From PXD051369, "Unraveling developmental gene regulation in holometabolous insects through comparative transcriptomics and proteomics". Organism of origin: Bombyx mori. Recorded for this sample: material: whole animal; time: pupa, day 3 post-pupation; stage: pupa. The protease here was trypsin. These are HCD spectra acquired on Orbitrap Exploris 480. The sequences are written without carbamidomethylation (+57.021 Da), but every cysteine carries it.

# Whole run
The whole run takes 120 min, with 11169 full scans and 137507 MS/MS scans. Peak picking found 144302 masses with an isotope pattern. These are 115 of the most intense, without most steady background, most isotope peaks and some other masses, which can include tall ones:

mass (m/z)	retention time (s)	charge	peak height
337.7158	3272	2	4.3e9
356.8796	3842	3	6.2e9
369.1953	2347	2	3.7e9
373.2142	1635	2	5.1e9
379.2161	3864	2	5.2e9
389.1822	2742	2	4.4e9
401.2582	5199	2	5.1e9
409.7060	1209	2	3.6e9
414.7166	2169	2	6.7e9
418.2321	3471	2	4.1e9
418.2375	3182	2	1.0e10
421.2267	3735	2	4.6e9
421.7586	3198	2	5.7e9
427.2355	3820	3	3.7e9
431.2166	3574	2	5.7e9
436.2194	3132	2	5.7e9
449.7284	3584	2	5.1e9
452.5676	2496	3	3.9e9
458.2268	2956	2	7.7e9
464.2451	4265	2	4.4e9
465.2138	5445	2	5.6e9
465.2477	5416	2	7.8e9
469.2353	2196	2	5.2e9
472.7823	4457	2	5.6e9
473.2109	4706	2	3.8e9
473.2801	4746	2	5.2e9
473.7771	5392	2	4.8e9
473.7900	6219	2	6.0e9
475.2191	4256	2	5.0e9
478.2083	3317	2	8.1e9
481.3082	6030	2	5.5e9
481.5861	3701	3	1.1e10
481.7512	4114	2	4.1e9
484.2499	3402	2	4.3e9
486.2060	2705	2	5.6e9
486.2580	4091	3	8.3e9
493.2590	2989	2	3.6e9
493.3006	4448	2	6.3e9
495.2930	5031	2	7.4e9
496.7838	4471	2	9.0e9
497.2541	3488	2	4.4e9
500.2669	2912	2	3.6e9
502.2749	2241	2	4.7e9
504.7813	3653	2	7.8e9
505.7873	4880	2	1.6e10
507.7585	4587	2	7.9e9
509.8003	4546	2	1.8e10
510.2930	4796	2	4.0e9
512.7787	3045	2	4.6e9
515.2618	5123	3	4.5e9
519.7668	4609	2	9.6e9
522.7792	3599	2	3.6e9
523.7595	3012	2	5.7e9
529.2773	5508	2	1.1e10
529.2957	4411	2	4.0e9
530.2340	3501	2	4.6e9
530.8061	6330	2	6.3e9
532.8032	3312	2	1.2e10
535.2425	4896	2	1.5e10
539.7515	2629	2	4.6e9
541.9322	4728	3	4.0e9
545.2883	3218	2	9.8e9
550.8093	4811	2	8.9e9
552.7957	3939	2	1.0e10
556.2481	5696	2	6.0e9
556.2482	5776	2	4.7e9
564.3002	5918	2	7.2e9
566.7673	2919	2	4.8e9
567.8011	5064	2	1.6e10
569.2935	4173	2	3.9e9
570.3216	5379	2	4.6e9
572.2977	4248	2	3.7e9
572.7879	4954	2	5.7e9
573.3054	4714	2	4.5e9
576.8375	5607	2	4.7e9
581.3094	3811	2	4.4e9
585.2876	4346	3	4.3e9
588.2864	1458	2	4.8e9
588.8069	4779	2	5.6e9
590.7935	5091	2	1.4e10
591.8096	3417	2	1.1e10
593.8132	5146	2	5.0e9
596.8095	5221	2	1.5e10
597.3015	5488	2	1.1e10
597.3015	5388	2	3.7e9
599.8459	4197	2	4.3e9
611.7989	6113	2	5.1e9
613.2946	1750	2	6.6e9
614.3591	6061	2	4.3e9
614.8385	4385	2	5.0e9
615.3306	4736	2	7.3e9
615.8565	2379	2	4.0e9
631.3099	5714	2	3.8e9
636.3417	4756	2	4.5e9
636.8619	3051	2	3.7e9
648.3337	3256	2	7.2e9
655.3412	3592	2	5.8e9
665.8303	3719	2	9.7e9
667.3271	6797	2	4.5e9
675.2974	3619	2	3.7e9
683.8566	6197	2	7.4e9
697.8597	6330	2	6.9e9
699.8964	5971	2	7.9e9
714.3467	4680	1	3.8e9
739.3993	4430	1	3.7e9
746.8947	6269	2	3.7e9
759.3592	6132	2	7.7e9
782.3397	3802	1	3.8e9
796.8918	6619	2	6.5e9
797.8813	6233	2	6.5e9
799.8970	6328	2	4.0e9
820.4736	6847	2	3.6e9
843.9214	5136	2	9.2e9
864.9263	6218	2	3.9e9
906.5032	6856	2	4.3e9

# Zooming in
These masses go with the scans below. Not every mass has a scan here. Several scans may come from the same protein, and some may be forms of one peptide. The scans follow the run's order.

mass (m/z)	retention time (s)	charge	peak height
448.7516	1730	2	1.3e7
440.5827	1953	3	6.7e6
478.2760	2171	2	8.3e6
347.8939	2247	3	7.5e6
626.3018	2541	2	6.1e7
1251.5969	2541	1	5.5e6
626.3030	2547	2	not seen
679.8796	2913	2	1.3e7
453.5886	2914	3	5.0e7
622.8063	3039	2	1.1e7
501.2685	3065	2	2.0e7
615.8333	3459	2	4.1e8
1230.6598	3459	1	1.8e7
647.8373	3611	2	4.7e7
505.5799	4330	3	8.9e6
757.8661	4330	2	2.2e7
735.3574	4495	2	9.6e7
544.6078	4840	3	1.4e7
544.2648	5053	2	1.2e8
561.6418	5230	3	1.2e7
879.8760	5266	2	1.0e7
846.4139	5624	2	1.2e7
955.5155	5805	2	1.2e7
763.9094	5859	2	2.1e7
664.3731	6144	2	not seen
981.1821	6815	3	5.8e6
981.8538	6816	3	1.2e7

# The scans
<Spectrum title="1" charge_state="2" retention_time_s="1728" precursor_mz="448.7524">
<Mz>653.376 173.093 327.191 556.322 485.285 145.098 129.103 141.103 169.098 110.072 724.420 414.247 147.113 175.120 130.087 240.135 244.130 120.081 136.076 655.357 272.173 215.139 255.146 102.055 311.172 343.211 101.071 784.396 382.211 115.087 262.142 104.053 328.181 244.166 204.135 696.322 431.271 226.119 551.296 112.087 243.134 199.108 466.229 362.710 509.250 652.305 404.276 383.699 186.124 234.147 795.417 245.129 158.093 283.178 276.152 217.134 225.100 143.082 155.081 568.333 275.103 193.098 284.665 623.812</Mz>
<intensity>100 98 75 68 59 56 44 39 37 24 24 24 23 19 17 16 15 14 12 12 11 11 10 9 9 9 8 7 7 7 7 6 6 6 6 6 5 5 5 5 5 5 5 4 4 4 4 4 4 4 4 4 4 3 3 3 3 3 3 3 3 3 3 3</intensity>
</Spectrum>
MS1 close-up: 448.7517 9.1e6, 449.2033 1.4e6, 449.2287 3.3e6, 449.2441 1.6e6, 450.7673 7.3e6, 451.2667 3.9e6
Candidate: TAAPAAAAPR (very strong)
Peak annotations:
y7	653.376
b2	173.093
y7^2+	327.191
y6	556.322
y5	485.285
a2	145.098
internal AP-CO	141.103
internal AP	169.098
y4	414.247
y1	175.120
internal AAP	240.135
b3	244.130
y2	272.173
y2-NH3	255.146
internal AAPA	311.172
y3	343.211
internal PAAAA	382.211
internal AA-CO	115.087
b3-H2O	226.119
imm(R-NH3)	112.087
y8^2+	362.710
y1-NH3	158.093
internal AA	143.082
b2-H2O	155.081

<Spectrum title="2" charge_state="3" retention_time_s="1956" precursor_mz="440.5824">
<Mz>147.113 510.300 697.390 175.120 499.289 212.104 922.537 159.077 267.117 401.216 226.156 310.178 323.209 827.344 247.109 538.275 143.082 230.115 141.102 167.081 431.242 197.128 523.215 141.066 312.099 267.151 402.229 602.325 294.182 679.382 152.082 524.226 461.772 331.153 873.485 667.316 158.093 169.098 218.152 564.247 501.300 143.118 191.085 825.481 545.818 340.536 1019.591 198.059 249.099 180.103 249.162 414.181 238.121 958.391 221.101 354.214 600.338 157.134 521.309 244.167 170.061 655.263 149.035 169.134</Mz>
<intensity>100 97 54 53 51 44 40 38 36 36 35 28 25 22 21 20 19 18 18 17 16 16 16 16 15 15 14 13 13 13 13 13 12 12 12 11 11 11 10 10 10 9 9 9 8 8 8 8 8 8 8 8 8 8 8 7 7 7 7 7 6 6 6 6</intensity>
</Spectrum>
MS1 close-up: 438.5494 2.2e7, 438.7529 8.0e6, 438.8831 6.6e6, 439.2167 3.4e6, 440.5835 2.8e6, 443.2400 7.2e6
Candidate: ASAAPPKPTPPSAK (very strong)
Peak annotations:
y1	147.113
y10^2+	510.300
y7	697.390
y5	499.289
b3-H2O	212.104
y9	922.537
b2	159.077
internal PK	226.156
internal PPK	323.209
internal AA	143.082
b3	230.115
internal AP-CO	141.102
b2-H2O	141.066
y7-H2O	679.382
y9^2+	461.772
internal AP	169.098
y2	218.152
y8	825.481
y11^2+	545.818
y10	1019.591
y6	600.338
internal PPKPT	521.309

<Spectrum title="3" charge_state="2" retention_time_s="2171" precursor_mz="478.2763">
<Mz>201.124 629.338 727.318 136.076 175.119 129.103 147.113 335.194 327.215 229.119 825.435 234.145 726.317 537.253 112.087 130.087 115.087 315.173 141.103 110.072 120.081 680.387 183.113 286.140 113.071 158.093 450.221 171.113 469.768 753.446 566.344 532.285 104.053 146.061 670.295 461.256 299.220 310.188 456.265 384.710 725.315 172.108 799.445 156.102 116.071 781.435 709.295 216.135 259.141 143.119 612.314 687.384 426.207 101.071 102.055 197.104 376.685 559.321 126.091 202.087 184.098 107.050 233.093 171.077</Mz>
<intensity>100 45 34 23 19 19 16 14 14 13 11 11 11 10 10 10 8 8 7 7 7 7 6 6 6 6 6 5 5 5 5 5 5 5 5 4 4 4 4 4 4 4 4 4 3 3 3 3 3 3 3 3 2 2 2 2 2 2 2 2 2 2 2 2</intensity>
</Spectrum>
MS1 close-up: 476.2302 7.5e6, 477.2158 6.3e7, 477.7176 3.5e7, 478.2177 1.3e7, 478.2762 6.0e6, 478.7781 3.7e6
Candidate: LGRPAANTR (very strong)
Peak annotations:
y6	629.338
y1	175.119
b3	327.215
y8-NH3	825.435
imm(R-NH3)	112.087
y6^2+	315.173
b7	680.387
y1-NH3	158.093
b2	171.113
prec-NH3^2+	469.768
b6	566.344
y5	532.285
a3	299.220
b3-NH3	310.188
y7-NH3^2+	384.710
b8	781.435
y2-NH3	259.141
a2	143.119
y6-NH3	612.314

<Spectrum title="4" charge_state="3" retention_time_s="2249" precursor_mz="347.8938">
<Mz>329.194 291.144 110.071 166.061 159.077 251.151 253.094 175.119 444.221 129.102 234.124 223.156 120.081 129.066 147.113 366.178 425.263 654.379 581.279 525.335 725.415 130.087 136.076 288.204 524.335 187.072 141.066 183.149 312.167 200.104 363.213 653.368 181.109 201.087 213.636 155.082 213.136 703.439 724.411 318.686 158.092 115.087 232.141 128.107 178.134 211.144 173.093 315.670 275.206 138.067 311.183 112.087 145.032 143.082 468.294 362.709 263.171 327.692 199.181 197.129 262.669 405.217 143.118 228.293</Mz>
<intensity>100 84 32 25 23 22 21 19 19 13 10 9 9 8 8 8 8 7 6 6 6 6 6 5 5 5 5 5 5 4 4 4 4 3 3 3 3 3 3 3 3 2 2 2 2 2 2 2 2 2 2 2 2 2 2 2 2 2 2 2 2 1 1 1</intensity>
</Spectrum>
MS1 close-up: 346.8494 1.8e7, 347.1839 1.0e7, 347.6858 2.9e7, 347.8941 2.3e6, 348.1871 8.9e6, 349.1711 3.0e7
Candidate: KPIIDSLKK (very weak) or IPKLSDLKK (very weak)
The evidence is split between these peptides.
Peak annotations (top candidate):
y1-H2O	129.102
y1	147.113
b6	654.379
y1-NH3	130.087
y6	703.439
b6-H2O^2+	318.686
y2	275.206
b6^2+	327.692

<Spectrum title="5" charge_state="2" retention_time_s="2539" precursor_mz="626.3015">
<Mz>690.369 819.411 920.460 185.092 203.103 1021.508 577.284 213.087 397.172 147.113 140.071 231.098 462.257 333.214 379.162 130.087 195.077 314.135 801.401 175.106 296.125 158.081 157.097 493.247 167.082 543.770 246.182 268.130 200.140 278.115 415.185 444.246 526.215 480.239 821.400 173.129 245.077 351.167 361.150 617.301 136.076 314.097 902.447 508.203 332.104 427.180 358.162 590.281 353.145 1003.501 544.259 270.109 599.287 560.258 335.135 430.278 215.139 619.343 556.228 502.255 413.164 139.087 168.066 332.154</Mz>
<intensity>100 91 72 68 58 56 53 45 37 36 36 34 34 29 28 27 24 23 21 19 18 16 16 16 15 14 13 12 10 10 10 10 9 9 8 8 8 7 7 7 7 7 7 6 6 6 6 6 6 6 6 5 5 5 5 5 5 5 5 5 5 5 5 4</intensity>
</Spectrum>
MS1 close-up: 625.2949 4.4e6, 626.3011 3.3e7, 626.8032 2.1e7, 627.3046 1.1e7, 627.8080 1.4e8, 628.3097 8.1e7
Candidate: ETTTELDESVK (very strong)
Peak annotations:
y6	690.369
y7	819.411
y8	920.460
a2	203.103
y9	1021.508
y5	577.284
b2-H2O	213.087
y1	147.113
b2	231.098
y4	462.257
y3	333.214
y1-NH3	130.087
b3-H2O	314.135
y7-H2O	801.401
y2	246.182
b4-H2O	415.185
y4-H2O	444.246
internal DE	245.077
prec-H2O^2+	617.301
y8-H2O	902.447
internal ELD	358.162
y9-H2O	1003.501
y5-NH3	560.258
y9-H2O^2+	502.255

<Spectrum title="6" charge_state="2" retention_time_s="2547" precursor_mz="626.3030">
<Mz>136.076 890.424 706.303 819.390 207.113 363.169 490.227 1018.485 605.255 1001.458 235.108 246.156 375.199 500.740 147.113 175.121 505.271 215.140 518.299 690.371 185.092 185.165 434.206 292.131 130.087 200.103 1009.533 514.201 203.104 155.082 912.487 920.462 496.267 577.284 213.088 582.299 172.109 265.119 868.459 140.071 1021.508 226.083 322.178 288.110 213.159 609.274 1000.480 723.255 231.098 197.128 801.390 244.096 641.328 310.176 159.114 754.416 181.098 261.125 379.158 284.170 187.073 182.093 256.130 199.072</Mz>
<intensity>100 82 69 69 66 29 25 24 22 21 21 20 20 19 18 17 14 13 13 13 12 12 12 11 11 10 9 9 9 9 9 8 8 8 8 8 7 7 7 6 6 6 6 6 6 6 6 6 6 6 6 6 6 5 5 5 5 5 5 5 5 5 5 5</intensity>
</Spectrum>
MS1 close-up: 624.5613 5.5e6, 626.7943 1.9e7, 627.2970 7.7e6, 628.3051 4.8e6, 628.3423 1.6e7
The same precursor as scan 5 and at about the same time. The peaks in common include scan 5's b2, y1, y5, y6, y8 and y9.
Candidate: ETTTELDESVK (strong)
Peak annotations:
y1	147.113
y6	690.371
y1-NH3	130.087
a2	203.104
y8	920.462
y5	577.284
b2-H2O	213.088
y9	1021.508
b2	231.098

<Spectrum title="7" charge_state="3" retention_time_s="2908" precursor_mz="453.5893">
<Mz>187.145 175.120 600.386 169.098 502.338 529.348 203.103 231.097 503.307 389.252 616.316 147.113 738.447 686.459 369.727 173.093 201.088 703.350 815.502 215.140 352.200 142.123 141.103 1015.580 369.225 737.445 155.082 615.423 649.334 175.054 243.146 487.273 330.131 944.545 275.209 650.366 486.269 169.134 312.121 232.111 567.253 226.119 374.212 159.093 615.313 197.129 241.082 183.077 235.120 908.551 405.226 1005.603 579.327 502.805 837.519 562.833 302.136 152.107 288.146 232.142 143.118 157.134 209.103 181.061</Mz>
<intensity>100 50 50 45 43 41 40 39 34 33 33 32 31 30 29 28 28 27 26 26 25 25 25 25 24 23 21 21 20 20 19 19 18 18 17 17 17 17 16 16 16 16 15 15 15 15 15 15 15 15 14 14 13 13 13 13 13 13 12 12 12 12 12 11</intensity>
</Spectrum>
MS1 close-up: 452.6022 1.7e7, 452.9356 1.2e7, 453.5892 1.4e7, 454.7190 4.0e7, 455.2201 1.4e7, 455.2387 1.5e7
Candidate: LTEAEEAIINKK (very strong)
Peak annotations:
a2	187.145
y4	502.338
y3	389.252
y1	147.113
y6	686.459
y7	815.502
b2	215.140
y9	1015.580
y5	615.423
internal EAE	330.131
y8	944.545
y2	275.209
internal EAE-H2O	312.121
b2-H2O	197.129
internal TEA	302.136

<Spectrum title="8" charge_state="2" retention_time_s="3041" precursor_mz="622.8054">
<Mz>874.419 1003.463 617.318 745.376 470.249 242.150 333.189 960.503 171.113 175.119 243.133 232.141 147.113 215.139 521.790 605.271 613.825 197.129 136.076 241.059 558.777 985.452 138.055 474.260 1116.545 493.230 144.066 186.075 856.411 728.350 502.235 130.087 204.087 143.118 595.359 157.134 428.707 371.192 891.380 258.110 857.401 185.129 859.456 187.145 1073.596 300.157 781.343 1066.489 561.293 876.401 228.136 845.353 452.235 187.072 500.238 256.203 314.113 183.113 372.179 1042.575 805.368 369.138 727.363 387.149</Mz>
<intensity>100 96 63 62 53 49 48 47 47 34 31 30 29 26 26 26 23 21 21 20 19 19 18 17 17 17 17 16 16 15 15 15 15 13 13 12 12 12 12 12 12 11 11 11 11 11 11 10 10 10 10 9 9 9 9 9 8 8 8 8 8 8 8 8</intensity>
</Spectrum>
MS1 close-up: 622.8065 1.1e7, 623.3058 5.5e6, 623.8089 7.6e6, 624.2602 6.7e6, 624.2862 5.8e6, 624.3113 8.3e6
Candidate: GALEEQFHTGR (very strong)
Peak annotations:
y7	874.419
y8	1003.463
y5	617.318
y6	745.376
y4	470.249
b3	242.150
y3	333.189
y1	175.119
internal LE	243.133
y2	232.141
internal LE-CO	215.139
y9^2+	558.777
y8-H2O	985.452
y9	1116.545
y8-H2O^2+	493.230
y7-H2O	856.411
y6-NH3	728.350
y8^2+	502.235
internal AL-CO	157.134
y7-H2O^2+	428.707
b4	371.192
internal EQ	258.110
y7-NH3	857.401
internal AL	185.129
y5-H2O^2+	300.157
y4-H2O	452.235
b5	500.238
internal LEE	372.179
y6-H2O	727.363
internal EEQ	387.149

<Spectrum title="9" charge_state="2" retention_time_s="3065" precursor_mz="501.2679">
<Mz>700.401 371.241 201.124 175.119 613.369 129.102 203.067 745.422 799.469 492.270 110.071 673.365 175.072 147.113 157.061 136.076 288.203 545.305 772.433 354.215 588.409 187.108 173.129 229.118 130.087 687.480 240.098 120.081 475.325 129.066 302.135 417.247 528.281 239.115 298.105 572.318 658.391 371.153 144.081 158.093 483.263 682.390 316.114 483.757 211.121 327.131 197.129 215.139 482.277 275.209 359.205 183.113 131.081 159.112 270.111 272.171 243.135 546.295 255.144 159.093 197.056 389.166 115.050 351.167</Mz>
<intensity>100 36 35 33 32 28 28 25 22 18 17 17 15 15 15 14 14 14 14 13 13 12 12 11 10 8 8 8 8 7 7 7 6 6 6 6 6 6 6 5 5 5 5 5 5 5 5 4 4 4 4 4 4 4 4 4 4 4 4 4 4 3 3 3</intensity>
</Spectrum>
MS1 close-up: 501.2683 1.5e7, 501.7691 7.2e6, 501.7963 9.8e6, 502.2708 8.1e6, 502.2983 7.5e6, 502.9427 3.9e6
Candidate: SDVSLEPVR (very strong)
Peak annotations:
y6	700.401
y3	371.241
internal SL	201.124
y1	175.119
y5	613.369
b2	203.067
y7	799.469
a2	175.072
y3-NH3	354.215
internal VS	187.108
internal SL-CO	173.129
b3	302.135
b4-H2O	371.153
y1-NH3	158.093
y6-H2O	682.390
internal PV	197.129
internal LE-CO	215.139
y4-H2O	482.277
internal SL-H2O	183.113
internal VS-CO	159.112
internal LE	243.135
b4	389.166

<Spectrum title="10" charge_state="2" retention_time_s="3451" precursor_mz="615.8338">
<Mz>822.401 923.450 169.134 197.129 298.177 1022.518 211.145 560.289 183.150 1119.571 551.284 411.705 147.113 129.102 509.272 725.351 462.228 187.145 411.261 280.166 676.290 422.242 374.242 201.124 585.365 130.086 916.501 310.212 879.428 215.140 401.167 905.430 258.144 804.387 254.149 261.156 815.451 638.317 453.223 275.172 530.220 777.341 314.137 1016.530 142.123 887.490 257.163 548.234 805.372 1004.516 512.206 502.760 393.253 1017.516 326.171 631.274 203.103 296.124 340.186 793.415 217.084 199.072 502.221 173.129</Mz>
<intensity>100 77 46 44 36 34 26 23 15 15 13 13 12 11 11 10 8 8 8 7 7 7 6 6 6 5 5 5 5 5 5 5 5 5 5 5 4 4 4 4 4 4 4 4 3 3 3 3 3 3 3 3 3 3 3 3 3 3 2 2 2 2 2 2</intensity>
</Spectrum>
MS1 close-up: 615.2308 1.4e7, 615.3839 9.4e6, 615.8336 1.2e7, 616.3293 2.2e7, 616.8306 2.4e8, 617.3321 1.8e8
Compared with scan 7, the neutral mass is about 128.09 Da lighter. Recurring here: that scan's b2 and y1. Moved by the same mass: scan 7's y3 to 261.156 (y2 here), y4 to 374.242 (y3 here), y9 to 887.490 (y8 here).
Candidate: LTEAEEAIINK (strong)
Peak annotations:
b2-H2O	197.129
y1	147.113
y1-H2O	129.102
a2	187.145
y3	374.242
y1-NH3	130.086
b2	215.140
y2	261.156
y9	1016.530
y8	887.490
b3-H2O	326.171
Apparently also in the isolation window: IPVTPSESFQK, charge 2, m/z 616.83; its peaks: b2 211.145, y2 275.172, b3 310.212, b4 411.261, y3 422.242, y4 509.272, y5 638.317, y6 725.351, y7 822.401, y8 923.450, y9 1022.518, y10 1119.571

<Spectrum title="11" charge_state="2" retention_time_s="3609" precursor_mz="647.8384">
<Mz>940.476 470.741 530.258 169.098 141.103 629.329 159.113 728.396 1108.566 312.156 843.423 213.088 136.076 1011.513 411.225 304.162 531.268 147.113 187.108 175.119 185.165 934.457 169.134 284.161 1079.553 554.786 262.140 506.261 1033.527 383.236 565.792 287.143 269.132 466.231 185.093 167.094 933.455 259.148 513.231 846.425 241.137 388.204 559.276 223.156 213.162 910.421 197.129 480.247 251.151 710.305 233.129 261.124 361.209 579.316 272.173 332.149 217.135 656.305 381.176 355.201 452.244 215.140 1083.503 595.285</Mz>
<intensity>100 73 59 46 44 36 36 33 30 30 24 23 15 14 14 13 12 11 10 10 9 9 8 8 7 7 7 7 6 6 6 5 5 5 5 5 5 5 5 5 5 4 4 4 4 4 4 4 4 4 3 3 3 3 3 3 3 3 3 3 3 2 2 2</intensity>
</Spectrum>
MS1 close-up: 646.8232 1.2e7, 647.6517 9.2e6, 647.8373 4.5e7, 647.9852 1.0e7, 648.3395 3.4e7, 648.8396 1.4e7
Candidate: SVPAPDVVPEER (very strong)
Peak annotations:
y8	940.476
y8^2+	470.741
y4	530.258
b2-H2O	169.098
y5	629.329
a2	159.113
y6	728.396
y10	1108.566
internal PDV	312.156
y7	843.423
internal PD	213.088
y9	1011.513
internal PDVV	411.225
y2	304.162
b2	187.108
y1	175.119
internal VP-CO	169.134
b3	284.161
y10^2+	554.786
y9^2+	506.261
internal PD-CO	185.093
y4-NH3	513.231
internal VP	197.129
internal PAPDV	480.247
internal PAPDVV	579.316
internal PAPD	381.176
b4	355.201

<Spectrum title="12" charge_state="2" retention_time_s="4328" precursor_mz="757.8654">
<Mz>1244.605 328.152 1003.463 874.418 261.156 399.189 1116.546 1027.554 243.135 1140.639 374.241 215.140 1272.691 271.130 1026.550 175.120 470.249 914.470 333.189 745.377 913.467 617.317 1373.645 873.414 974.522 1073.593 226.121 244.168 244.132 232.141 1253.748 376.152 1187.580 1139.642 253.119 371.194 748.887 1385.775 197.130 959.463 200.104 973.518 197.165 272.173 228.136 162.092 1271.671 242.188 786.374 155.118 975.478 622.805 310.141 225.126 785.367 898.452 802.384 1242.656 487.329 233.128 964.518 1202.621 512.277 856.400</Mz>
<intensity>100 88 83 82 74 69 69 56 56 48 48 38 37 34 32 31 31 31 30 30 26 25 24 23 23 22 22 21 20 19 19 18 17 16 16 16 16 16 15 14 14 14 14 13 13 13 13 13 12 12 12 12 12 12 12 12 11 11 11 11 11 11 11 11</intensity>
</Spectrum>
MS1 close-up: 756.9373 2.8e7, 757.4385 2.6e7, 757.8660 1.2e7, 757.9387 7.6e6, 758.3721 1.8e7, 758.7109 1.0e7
Against scan 8, this peptide measures about 270.12 Da heavier. Recurring here: scan 8's y2, y3, y4, y5, y6, y7, y8 and y9. Shifted by that mass: scan 8's b3 to 512.277 (b5 here).
Candidate: (+42.01)-VEGALEEQFHTGR (strong)
Peak annotations:
y11	1244.605
b3	328.152
y8	1003.463
y7	874.418
b4	399.189
y9	1116.546
a2	243.135
b2	271.130
y1	175.120
y4	470.249
y3	333.189
y6	745.377
y5	617.317
y12	1373.645
y2	232.141
y10	1187.580
b2-H2O	253.119
a4	371.194
y11^2+	622.805
b3-H2O	310.141
b5	512.277

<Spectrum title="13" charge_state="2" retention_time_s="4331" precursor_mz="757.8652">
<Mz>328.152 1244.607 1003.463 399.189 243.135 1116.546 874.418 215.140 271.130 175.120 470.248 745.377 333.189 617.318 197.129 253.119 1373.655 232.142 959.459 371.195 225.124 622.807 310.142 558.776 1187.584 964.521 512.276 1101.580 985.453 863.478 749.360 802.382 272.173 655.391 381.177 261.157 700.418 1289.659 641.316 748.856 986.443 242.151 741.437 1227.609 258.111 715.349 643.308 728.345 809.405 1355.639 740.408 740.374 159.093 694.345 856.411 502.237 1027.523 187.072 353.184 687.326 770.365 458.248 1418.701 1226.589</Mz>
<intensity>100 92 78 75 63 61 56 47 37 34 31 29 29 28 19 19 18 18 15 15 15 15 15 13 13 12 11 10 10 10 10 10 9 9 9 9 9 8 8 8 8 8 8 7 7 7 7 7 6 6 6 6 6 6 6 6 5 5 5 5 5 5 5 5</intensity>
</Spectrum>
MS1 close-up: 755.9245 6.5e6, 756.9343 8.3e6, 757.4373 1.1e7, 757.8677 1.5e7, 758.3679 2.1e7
The same precursor as scan 12 and at about the same time. Recurring here: scan 12's y6, y7, y8, y9, y10, y11, y11^2+ and y12.
Candidate: (+42.01)-VEGALEEQFHTGR (strong)
Peak annotations:
b3	328.152
y11	1244.607
y8	1003.463
b4	399.189
a2	243.135
y9	1116.546
y7	874.418
b2	271.130
y1	175.120
y4	470.248
y6	745.377
y3	333.189
y5	617.318
b2-H2O	253.119
y12	1373.655
y2	232.142
a4	371.195
y11^2+	622.807
b3-H2O	310.142
y9^2+	558.776
y10	1187.584
b5	512.276
y8-H2O	985.453
prec-NH3^2+	749.360
b4-H2O	381.177
b6	641.316
prec-H2O^2+	748.856
y8-NH3	986.443
internal GAL	242.151
internal EQ	258.111
y6-NH3	728.345
y12-H2O	1355.639
y7-H2O	856.411
y8^2+	502.237
internal EG	187.072
y12^2+	687.326
b7	770.365
y11-H2O	1226.589

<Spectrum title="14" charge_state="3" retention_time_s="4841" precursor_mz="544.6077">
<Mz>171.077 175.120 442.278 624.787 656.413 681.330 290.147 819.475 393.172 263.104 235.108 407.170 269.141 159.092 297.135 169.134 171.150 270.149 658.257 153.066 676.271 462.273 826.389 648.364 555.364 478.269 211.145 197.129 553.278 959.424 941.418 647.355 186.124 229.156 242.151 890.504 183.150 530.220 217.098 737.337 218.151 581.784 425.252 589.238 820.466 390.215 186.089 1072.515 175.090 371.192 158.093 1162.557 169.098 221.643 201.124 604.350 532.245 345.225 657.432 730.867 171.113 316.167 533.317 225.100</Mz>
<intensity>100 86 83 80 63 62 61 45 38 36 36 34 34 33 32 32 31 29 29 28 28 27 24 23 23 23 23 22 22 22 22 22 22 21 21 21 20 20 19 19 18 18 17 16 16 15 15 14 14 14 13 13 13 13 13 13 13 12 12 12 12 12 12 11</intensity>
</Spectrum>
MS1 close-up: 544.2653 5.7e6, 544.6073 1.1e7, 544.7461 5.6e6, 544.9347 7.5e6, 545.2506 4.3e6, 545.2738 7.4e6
Candidate: QWYES(-18.01)HYTLPLGR (weak) or QWYE(-18.01)SHYTLPLGR (weak)
Too few site-determining ions to place the modification firmly.
Peak annotations (top candidate):
y1	175.120
y4	442.278
y6	656.413
y7	819.475
b6^2+	407.170
imm(W)	159.092
b2-H2O	297.135
b5-H2O	658.257
b5	676.271
y5	555.364
b8-H2O^2+	530.220
y4-NH3	425.252
b4-H2O	589.238
y1-NH3	158.093
y4^2+	221.643
y3	345.225

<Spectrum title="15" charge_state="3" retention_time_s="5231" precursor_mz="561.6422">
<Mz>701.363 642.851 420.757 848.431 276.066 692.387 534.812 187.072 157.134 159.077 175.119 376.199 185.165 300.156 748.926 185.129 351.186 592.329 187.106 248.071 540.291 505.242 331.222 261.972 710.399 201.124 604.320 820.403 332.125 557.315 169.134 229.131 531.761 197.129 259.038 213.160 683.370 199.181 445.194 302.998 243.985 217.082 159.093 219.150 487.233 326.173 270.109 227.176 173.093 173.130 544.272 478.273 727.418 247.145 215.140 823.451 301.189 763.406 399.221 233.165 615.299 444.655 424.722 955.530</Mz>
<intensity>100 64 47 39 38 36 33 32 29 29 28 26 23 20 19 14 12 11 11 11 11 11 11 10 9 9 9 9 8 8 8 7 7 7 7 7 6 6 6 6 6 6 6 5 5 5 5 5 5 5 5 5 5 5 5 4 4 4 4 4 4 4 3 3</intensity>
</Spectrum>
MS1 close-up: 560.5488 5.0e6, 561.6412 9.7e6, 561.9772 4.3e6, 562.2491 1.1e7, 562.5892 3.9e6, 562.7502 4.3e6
Candidate: GELVTDIDIGIPERR (very strong)
Peak annotations:
y11^2+	642.851
y7^2+	420.757
y12^2+	692.387
y9^2+	534.812
b2	187.072
a2	159.077
y1	175.119
internal LV-CO	185.165
b3	300.156
y13^2+	748.926
y10^2+	592.329
y4-NH3	540.291
y2	331.222
y6-NH3	710.399
internal VT	201.124
y4	557.315
internal LV	213.160
y12-H2O^2+	683.370
internal TDID	445.194
internal TD	217.082
internal VT-CO	173.130
y8^2+	478.273
y6	727.418
b4	399.221
b6	615.299
y8	955.530

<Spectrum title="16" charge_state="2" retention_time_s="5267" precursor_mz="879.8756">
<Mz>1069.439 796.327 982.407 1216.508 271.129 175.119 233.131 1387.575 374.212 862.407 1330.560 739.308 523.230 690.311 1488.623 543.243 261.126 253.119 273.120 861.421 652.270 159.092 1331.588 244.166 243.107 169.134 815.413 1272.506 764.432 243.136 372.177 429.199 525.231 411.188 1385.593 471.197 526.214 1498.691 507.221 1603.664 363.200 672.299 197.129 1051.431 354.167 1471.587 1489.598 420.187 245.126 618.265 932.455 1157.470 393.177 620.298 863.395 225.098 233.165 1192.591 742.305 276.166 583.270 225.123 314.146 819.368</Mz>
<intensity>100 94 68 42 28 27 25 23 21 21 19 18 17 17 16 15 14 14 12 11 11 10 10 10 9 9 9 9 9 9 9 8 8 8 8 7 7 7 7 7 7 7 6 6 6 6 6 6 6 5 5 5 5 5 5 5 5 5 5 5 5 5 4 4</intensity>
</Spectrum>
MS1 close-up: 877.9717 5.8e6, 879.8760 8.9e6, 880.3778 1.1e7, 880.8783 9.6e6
Candidate: (+42.01)-LDTGNFSWGSECSTR (moderate)
Peak annotations:
y9	1069.439
y7	796.327
y8	982.407
y10	1216.508
b2	271.129
y1	175.119
y12	1387.575
y11	1330.560
y6	739.308
y4	523.230
b6	690.311
y13	1488.623
b5	543.243
b2-H2O	253.119
internal TGN	273.120
y5	652.270
imm(W)	159.092
a2	243.136
b3	372.177
b4	429.199
b5-H2O	525.231
b4-H2O	411.188
b5-NH3	526.214
y3	363.200
b6-H2O	672.299
y9-H2O	1051.431
b3-H2O	354.167
y13-NH3	1471.587
internal TGNF	420.187
y2	276.166

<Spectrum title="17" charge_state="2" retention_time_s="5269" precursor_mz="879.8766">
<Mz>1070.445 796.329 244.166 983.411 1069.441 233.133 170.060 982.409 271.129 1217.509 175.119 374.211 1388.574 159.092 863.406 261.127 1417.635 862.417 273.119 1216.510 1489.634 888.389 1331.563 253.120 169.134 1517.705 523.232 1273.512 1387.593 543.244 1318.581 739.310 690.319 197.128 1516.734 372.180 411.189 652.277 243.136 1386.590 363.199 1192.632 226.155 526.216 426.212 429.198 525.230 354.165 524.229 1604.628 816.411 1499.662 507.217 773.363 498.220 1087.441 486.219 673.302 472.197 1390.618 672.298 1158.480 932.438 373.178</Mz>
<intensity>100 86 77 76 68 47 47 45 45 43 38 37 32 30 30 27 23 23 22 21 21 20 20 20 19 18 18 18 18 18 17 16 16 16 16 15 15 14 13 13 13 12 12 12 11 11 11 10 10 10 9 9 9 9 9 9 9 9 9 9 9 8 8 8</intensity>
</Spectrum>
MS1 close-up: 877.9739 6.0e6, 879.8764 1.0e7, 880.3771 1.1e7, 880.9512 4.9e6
Candidate: (+42.01)-LDTGNFSWGSECSTR (moderate)
Peak annotations:
y7	796.329
y9	1069.441
y8	982.409
b2	271.129
y1	175.119
imm(W)	159.092
internal TGN	273.119
y10	1216.510
b2-H2O	253.120
y4	523.232
y12	1387.593
b5	543.244
y6	739.310
b6	690.319
b3	372.180
b4-H2O	411.189
y5	652.277
a2	243.136
y3	363.199
b5-NH3	526.216
b4	429.198
b5-H2O	525.230
b3-H2O	354.165
b6-H2O	672.298

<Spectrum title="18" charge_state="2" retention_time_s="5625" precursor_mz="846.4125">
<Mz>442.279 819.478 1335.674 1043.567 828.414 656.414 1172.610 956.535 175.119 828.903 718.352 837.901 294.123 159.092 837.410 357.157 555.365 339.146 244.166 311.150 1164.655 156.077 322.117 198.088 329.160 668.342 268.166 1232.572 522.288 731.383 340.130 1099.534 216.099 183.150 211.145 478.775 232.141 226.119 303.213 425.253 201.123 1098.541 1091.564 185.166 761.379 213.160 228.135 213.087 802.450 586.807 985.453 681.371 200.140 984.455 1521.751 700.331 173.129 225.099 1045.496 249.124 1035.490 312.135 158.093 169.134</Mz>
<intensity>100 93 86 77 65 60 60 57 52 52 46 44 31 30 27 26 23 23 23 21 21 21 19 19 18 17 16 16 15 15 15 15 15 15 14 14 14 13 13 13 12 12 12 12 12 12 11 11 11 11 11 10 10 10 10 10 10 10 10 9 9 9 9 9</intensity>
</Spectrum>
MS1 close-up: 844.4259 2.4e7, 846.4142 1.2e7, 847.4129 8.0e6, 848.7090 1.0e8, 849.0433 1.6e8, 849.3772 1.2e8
Candidate: (+42.01)-QWYESHYTLPLGR (moderate)
Peak annotations:
y4	442.279
y7	819.478
y11	1335.674
y9	1043.567
y6	656.414
y10	1172.610
y8	956.535
y1	175.119
prec-NH3^2+	837.901
imm(W)	159.092
prec-H2O^2+	837.410
b2	357.157
y5	555.365
b2-H2O	339.146
a2	329.160
y11^2+	668.342
internal PLG	268.166
y9^2+	522.288
b2-NH3	340.130
internal LP-CO	183.150
internal LP	211.145
y8^2+	478.775
y2	232.141
y4-NH3	425.253
y12^2+	761.379
y7-NH3	802.450
y10^2+	586.807
y12	1521.751
internal SH	225.099
y1-NH3	158.093

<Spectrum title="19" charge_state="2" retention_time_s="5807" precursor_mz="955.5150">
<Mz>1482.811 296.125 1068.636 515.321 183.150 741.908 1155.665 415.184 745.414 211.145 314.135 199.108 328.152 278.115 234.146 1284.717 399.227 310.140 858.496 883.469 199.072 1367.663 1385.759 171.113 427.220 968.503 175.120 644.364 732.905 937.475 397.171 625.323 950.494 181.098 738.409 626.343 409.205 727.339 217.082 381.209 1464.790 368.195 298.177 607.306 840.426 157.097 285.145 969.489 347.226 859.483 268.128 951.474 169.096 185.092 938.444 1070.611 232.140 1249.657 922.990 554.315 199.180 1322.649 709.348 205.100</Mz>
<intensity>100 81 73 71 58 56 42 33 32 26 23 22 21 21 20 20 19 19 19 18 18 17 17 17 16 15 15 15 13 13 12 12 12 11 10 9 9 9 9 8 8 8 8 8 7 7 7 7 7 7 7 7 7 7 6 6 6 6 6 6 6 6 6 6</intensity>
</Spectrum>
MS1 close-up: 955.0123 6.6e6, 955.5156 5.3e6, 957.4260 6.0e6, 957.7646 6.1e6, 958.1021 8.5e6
Candidate: ESPLPTESPLLTEPALSK selected as M+1 (very strong)
Peak annotations:
y14	1482.811
b3-H2O	296.125
y10	1068.636
y5	515.321
internal PL-CO	183.150
y14^2+	741.908
y11	1155.665
internal PTES	415.184
y7	745.414
internal PL	211.145
b3	314.135
internal PT	199.108
internal PTE	328.152
y2	234.146
y12	1284.717
a4	399.227
internal PTE-H2O	310.140
y8	858.496
b2-H2O	199.072
y13	1385.759
internal PT-CO	171.113
b4	427.220
y6	644.364
y14-H2O^2+	732.905
b6	625.323
internal PT-H2O	181.098
b4-H2O	409.205
b2	217.082
y14-H2O	1464.790
internal SPL	298.177
b6-H2O	607.306
internal SP-CO	157.097
internal PA	169.096
internal SP	185.092
b9	938.444

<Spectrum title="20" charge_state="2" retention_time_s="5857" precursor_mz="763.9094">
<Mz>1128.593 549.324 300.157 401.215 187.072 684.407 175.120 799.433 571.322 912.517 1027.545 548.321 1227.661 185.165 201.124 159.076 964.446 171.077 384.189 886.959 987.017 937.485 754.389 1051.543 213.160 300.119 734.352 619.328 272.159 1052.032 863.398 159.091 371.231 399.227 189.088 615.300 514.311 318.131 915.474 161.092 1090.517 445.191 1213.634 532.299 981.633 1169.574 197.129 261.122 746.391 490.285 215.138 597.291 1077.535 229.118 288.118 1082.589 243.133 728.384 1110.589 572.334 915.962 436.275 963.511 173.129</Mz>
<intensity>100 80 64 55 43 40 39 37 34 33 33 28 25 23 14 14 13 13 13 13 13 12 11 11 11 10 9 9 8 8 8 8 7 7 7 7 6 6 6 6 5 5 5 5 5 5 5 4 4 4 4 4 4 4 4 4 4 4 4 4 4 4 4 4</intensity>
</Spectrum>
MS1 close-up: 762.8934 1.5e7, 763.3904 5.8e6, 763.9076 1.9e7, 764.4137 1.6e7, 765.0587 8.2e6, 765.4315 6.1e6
Compared with scan 15, this peptide measures about 156.10 Da lighter. Shared peaks include that scan's b2, b3, b4, b6 and y1. Shifted by that mass: scan 15's y4 to 401.215 (y3 here), y6 to 571.322 (y5 here), y8 to 799.433 (y7 here).
Candidate: GELVTDIDIGIPER (very strong)
Peak annotations:
y10	1128.593
b3	300.157
y3	401.215
b2	187.072
y6	684.407
y1	175.120
y7	799.433
y5	571.322
y8	912.517
y9	1027.545
y11	1227.661
internal LV-CO	185.165
internal VT	201.124
a2	159.076
y3-NH3	384.189
internal LV	213.160
a3	272.159
a4	371.231
b4	399.227
b6	615.300
internal TDID	445.191
internal EL-CO	215.138
b6-H2O	597.291
internal DI	229.118
internal EL	243.133
b7	728.384
y10-H2O	1110.589
internal VT-CO	173.129

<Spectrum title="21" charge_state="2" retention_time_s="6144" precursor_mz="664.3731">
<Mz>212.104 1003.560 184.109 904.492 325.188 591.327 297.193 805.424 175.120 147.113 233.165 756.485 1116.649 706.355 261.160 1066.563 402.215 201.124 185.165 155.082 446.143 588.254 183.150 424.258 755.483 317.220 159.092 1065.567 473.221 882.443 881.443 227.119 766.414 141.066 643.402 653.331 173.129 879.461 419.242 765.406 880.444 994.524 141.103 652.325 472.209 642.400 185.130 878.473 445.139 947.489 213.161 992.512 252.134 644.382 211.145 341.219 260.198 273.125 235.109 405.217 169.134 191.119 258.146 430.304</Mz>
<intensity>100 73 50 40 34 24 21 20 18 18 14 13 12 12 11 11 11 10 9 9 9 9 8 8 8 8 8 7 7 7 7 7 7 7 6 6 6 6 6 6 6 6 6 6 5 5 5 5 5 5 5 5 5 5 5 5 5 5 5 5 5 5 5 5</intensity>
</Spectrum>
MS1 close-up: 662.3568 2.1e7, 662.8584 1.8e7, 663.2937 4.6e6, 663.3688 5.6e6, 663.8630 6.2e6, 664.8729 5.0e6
Candidate: (+26.02)-NAIVVVDATPFR (strong)
Peak annotations:
b2	212.104
y9	1003.560
a2	184.109
y8	904.492
b3	325.188
y5	591.327
a3	297.193
y7	805.424
y1	175.120
y10	1116.649
y6	706.355
y3-NH3	402.215
internal IV-CO	185.165
b4	424.258
b1	141.066
y3	419.242
internal AI	185.130
internal IV	213.161

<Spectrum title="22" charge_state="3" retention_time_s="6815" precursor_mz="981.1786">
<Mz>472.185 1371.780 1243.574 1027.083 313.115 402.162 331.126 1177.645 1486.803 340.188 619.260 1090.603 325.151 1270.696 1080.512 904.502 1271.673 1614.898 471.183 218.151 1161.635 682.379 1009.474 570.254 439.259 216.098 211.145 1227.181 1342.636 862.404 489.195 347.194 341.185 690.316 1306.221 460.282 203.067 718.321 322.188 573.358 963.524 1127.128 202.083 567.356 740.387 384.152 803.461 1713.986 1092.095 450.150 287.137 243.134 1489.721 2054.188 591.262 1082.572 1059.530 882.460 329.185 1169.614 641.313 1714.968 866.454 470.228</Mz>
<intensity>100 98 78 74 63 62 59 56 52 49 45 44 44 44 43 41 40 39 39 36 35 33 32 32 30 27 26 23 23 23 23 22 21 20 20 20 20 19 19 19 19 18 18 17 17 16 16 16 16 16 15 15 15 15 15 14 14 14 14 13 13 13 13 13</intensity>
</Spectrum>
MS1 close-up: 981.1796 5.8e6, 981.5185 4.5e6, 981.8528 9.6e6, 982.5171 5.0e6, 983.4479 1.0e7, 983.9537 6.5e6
Candidate: DSQASVTAEPLEVKDPLASVTTELLEAK (very strong)
Peak annotations:
y13	1371.780
y19^2+	1027.083
b3-H2O	313.115
b4	402.162
b3	331.126
y22^2+	1177.645
y14	1486.803
internal EPL	340.188
y10	1090.603
y24^2+	1270.696
y8	904.502
y15	1614.898
b5-H2O	471.183
y2	218.151
y11	1161.635
internal PLEVKD	682.379
b6-H2O	570.254
internal PLEV	439.259
internal SQ	216.098
internal PL	211.145
y23^2+	1227.181
b5	489.195
y3	347.194
internal KDP	341.185
y25^2+	1306.221
y4	460.282
b2	203.067
y5	573.358
y21^2+	1127.128
internal PLEVK	567.356
b4-H2O	384.152
y7	803.461
y16	1713.986
internal SQA	287.137
internal LE	243.134
y3-H2O	329.185

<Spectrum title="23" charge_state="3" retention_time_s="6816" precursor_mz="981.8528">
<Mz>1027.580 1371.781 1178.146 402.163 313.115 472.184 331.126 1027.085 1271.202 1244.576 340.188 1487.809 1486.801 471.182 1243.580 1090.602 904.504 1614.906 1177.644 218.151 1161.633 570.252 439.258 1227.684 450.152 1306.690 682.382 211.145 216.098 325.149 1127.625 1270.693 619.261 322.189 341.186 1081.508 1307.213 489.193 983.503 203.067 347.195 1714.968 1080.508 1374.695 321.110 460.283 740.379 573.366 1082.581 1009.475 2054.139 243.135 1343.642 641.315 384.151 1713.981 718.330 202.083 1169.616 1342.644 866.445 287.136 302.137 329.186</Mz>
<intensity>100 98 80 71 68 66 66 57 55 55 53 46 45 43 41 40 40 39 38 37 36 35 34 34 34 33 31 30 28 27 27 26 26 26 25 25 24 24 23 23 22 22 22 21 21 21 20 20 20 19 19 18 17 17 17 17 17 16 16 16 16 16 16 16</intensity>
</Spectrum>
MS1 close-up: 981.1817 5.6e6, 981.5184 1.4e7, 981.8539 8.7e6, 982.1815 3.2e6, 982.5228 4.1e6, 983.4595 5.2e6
Candidate: DSQASVTAEPLEVKDPLASVTTELLEAK selected as M+2 (very strong)
Peak annotations:
y19^2+ isotope	1027.580
y13	1371.781
y22^2+ isotope	1178.146
b4	402.163
b3-H2O	313.115
b3	331.126
y19^2+	1027.085
y24^2+ isotope	1271.202
internal EPL	340.188
y14 isotope	1487.809
y14	1486.801
b5-H2O	471.182
y10	1090.602
y8	904.504
y15	1614.906
y22^2+	1177.644
y2	218.151
y11	1161.633
b6-H2O	570.252
internal PLEV	439.258
internal PLEVKD	682.382
internal PL	211.145
internal SQ	216.098
y24^2+	1270.693
internal KDP	341.186
b11-H2O	1081.508
b5	489.193
b2	203.067
y3	347.195
y4	460.283
y5	573.366
y20-H2O^2+	1082.581
internal LE	243.135
b4-H2O	384.151
y16	1713.981
internal SQA	287.136
internal TAE	302.137
y3-H2O	329.186

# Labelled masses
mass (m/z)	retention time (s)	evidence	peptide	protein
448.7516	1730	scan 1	TAAPAAAAPR	PPM-type phosphatase domain-containing protein (A0A8R2LXC6)
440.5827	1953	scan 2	ASAAPPKPTPPSAK	PPM-type phosphatase domain-containing protein (A0A8R2LXC6)
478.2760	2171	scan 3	LGRPAANTR	RpS8
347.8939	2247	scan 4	KPIIDSLKK (only a guess)	PPM-type phosphatase domain-containing protein (A0A8R2LXC6), if the peptide is right
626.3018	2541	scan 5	ETTTELDESVK	PPM-type phosphatase domain-containing protein (A0A8R2LXC6)
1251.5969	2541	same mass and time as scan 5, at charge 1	ETTTELDESVK	PPM-type phosphatase domain-containing protein (A0A8R2LXC6)
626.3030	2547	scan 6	ETTTELDESVK	PPM-type phosphatase domain-containing protein (A0A8R2LXC6)
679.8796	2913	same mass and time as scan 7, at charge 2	LTEAEEAIINKK	RpS8
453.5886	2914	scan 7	LTEAEEAIINKK	RpS8
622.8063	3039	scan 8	GALEEQFHTGR	RpS8
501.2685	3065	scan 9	SDVSLEPVR	PPM-type phosphatase domain-containing protein (A0A8R2LXC6)
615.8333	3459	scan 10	LTEAEEAIINK	RpS8
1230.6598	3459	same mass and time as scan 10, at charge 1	LTEAEEAIINK	RpS8
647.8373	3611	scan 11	SVPAPDVVPEER	PPM-type phosphatase domain-containing protein (A0A8R2LXC6)
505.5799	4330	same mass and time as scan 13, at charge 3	(+42.01)-VEGALEEQFHTGR	RpS8
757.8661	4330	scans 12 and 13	(+42.01)-VEGALEEQFHTGR	RpS8
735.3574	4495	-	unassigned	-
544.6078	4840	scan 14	QWYES(-18.01)HYTLPLGR (site uncertain)	RpS8
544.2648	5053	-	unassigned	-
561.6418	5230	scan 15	GELVTDIDIGIPERR	PPM-type phosphatase domain-containing protein (A0A8R2LXC6)
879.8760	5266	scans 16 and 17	(+42.01)-LDTGNFSWGSECSTR (uncertain)	RpS8, if the peptide is right
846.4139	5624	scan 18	(+42.01)-QWYESHYTLPLGR (uncertain)	RpS8, if the peptide is right
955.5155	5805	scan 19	ESPLPTESPLLTEPALSK selected as M+1	PPM-type phosphatase domain-containing protein (A0A8R2LXC6)
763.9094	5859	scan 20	GELVTDIDIGIPER	PPM-type phosphatase domain-containing protein (A0A8R2LXC6)
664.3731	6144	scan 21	(+26.02)-NAIVVVDATPFR	RpS8
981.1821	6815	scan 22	DSQASVTAEPLEVKDPLASVTTELLEAK	PPM-type phosphatase domain-containing protein (A0A8R2LXC6)
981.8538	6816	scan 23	DSQASVTAEPLEVKDPLASVTTELLEAK selected as M+2	PPM-type phosphatase domain-containing protein (A0A8R2LXC6)

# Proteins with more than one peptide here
- Scans 1, 2, 5, 6, 9, 11, 15, 19, 20, 22 and 23: 9 peptides of PPM-type phosphatase domain-containing protein (A0A8R2LXC6). These scans cover residues 1130-1147, 1253-1263, 1326-1334, 1401-1428, 1482-1508, 1647-1660 and 1745-1754 of its 1915 residues. Scan 4 may belong here too.
- Scans 3, 7, 8, 10, 12, 13, 14 and 21: 7 peptides of 40S ribosomal protein S8 (RpS8, Q5UAN6). These scans cover residues 29-37, 99-123, 129-140 and 158-170 of its 208 residues. Scans 16, 17 and 18 may belong here too.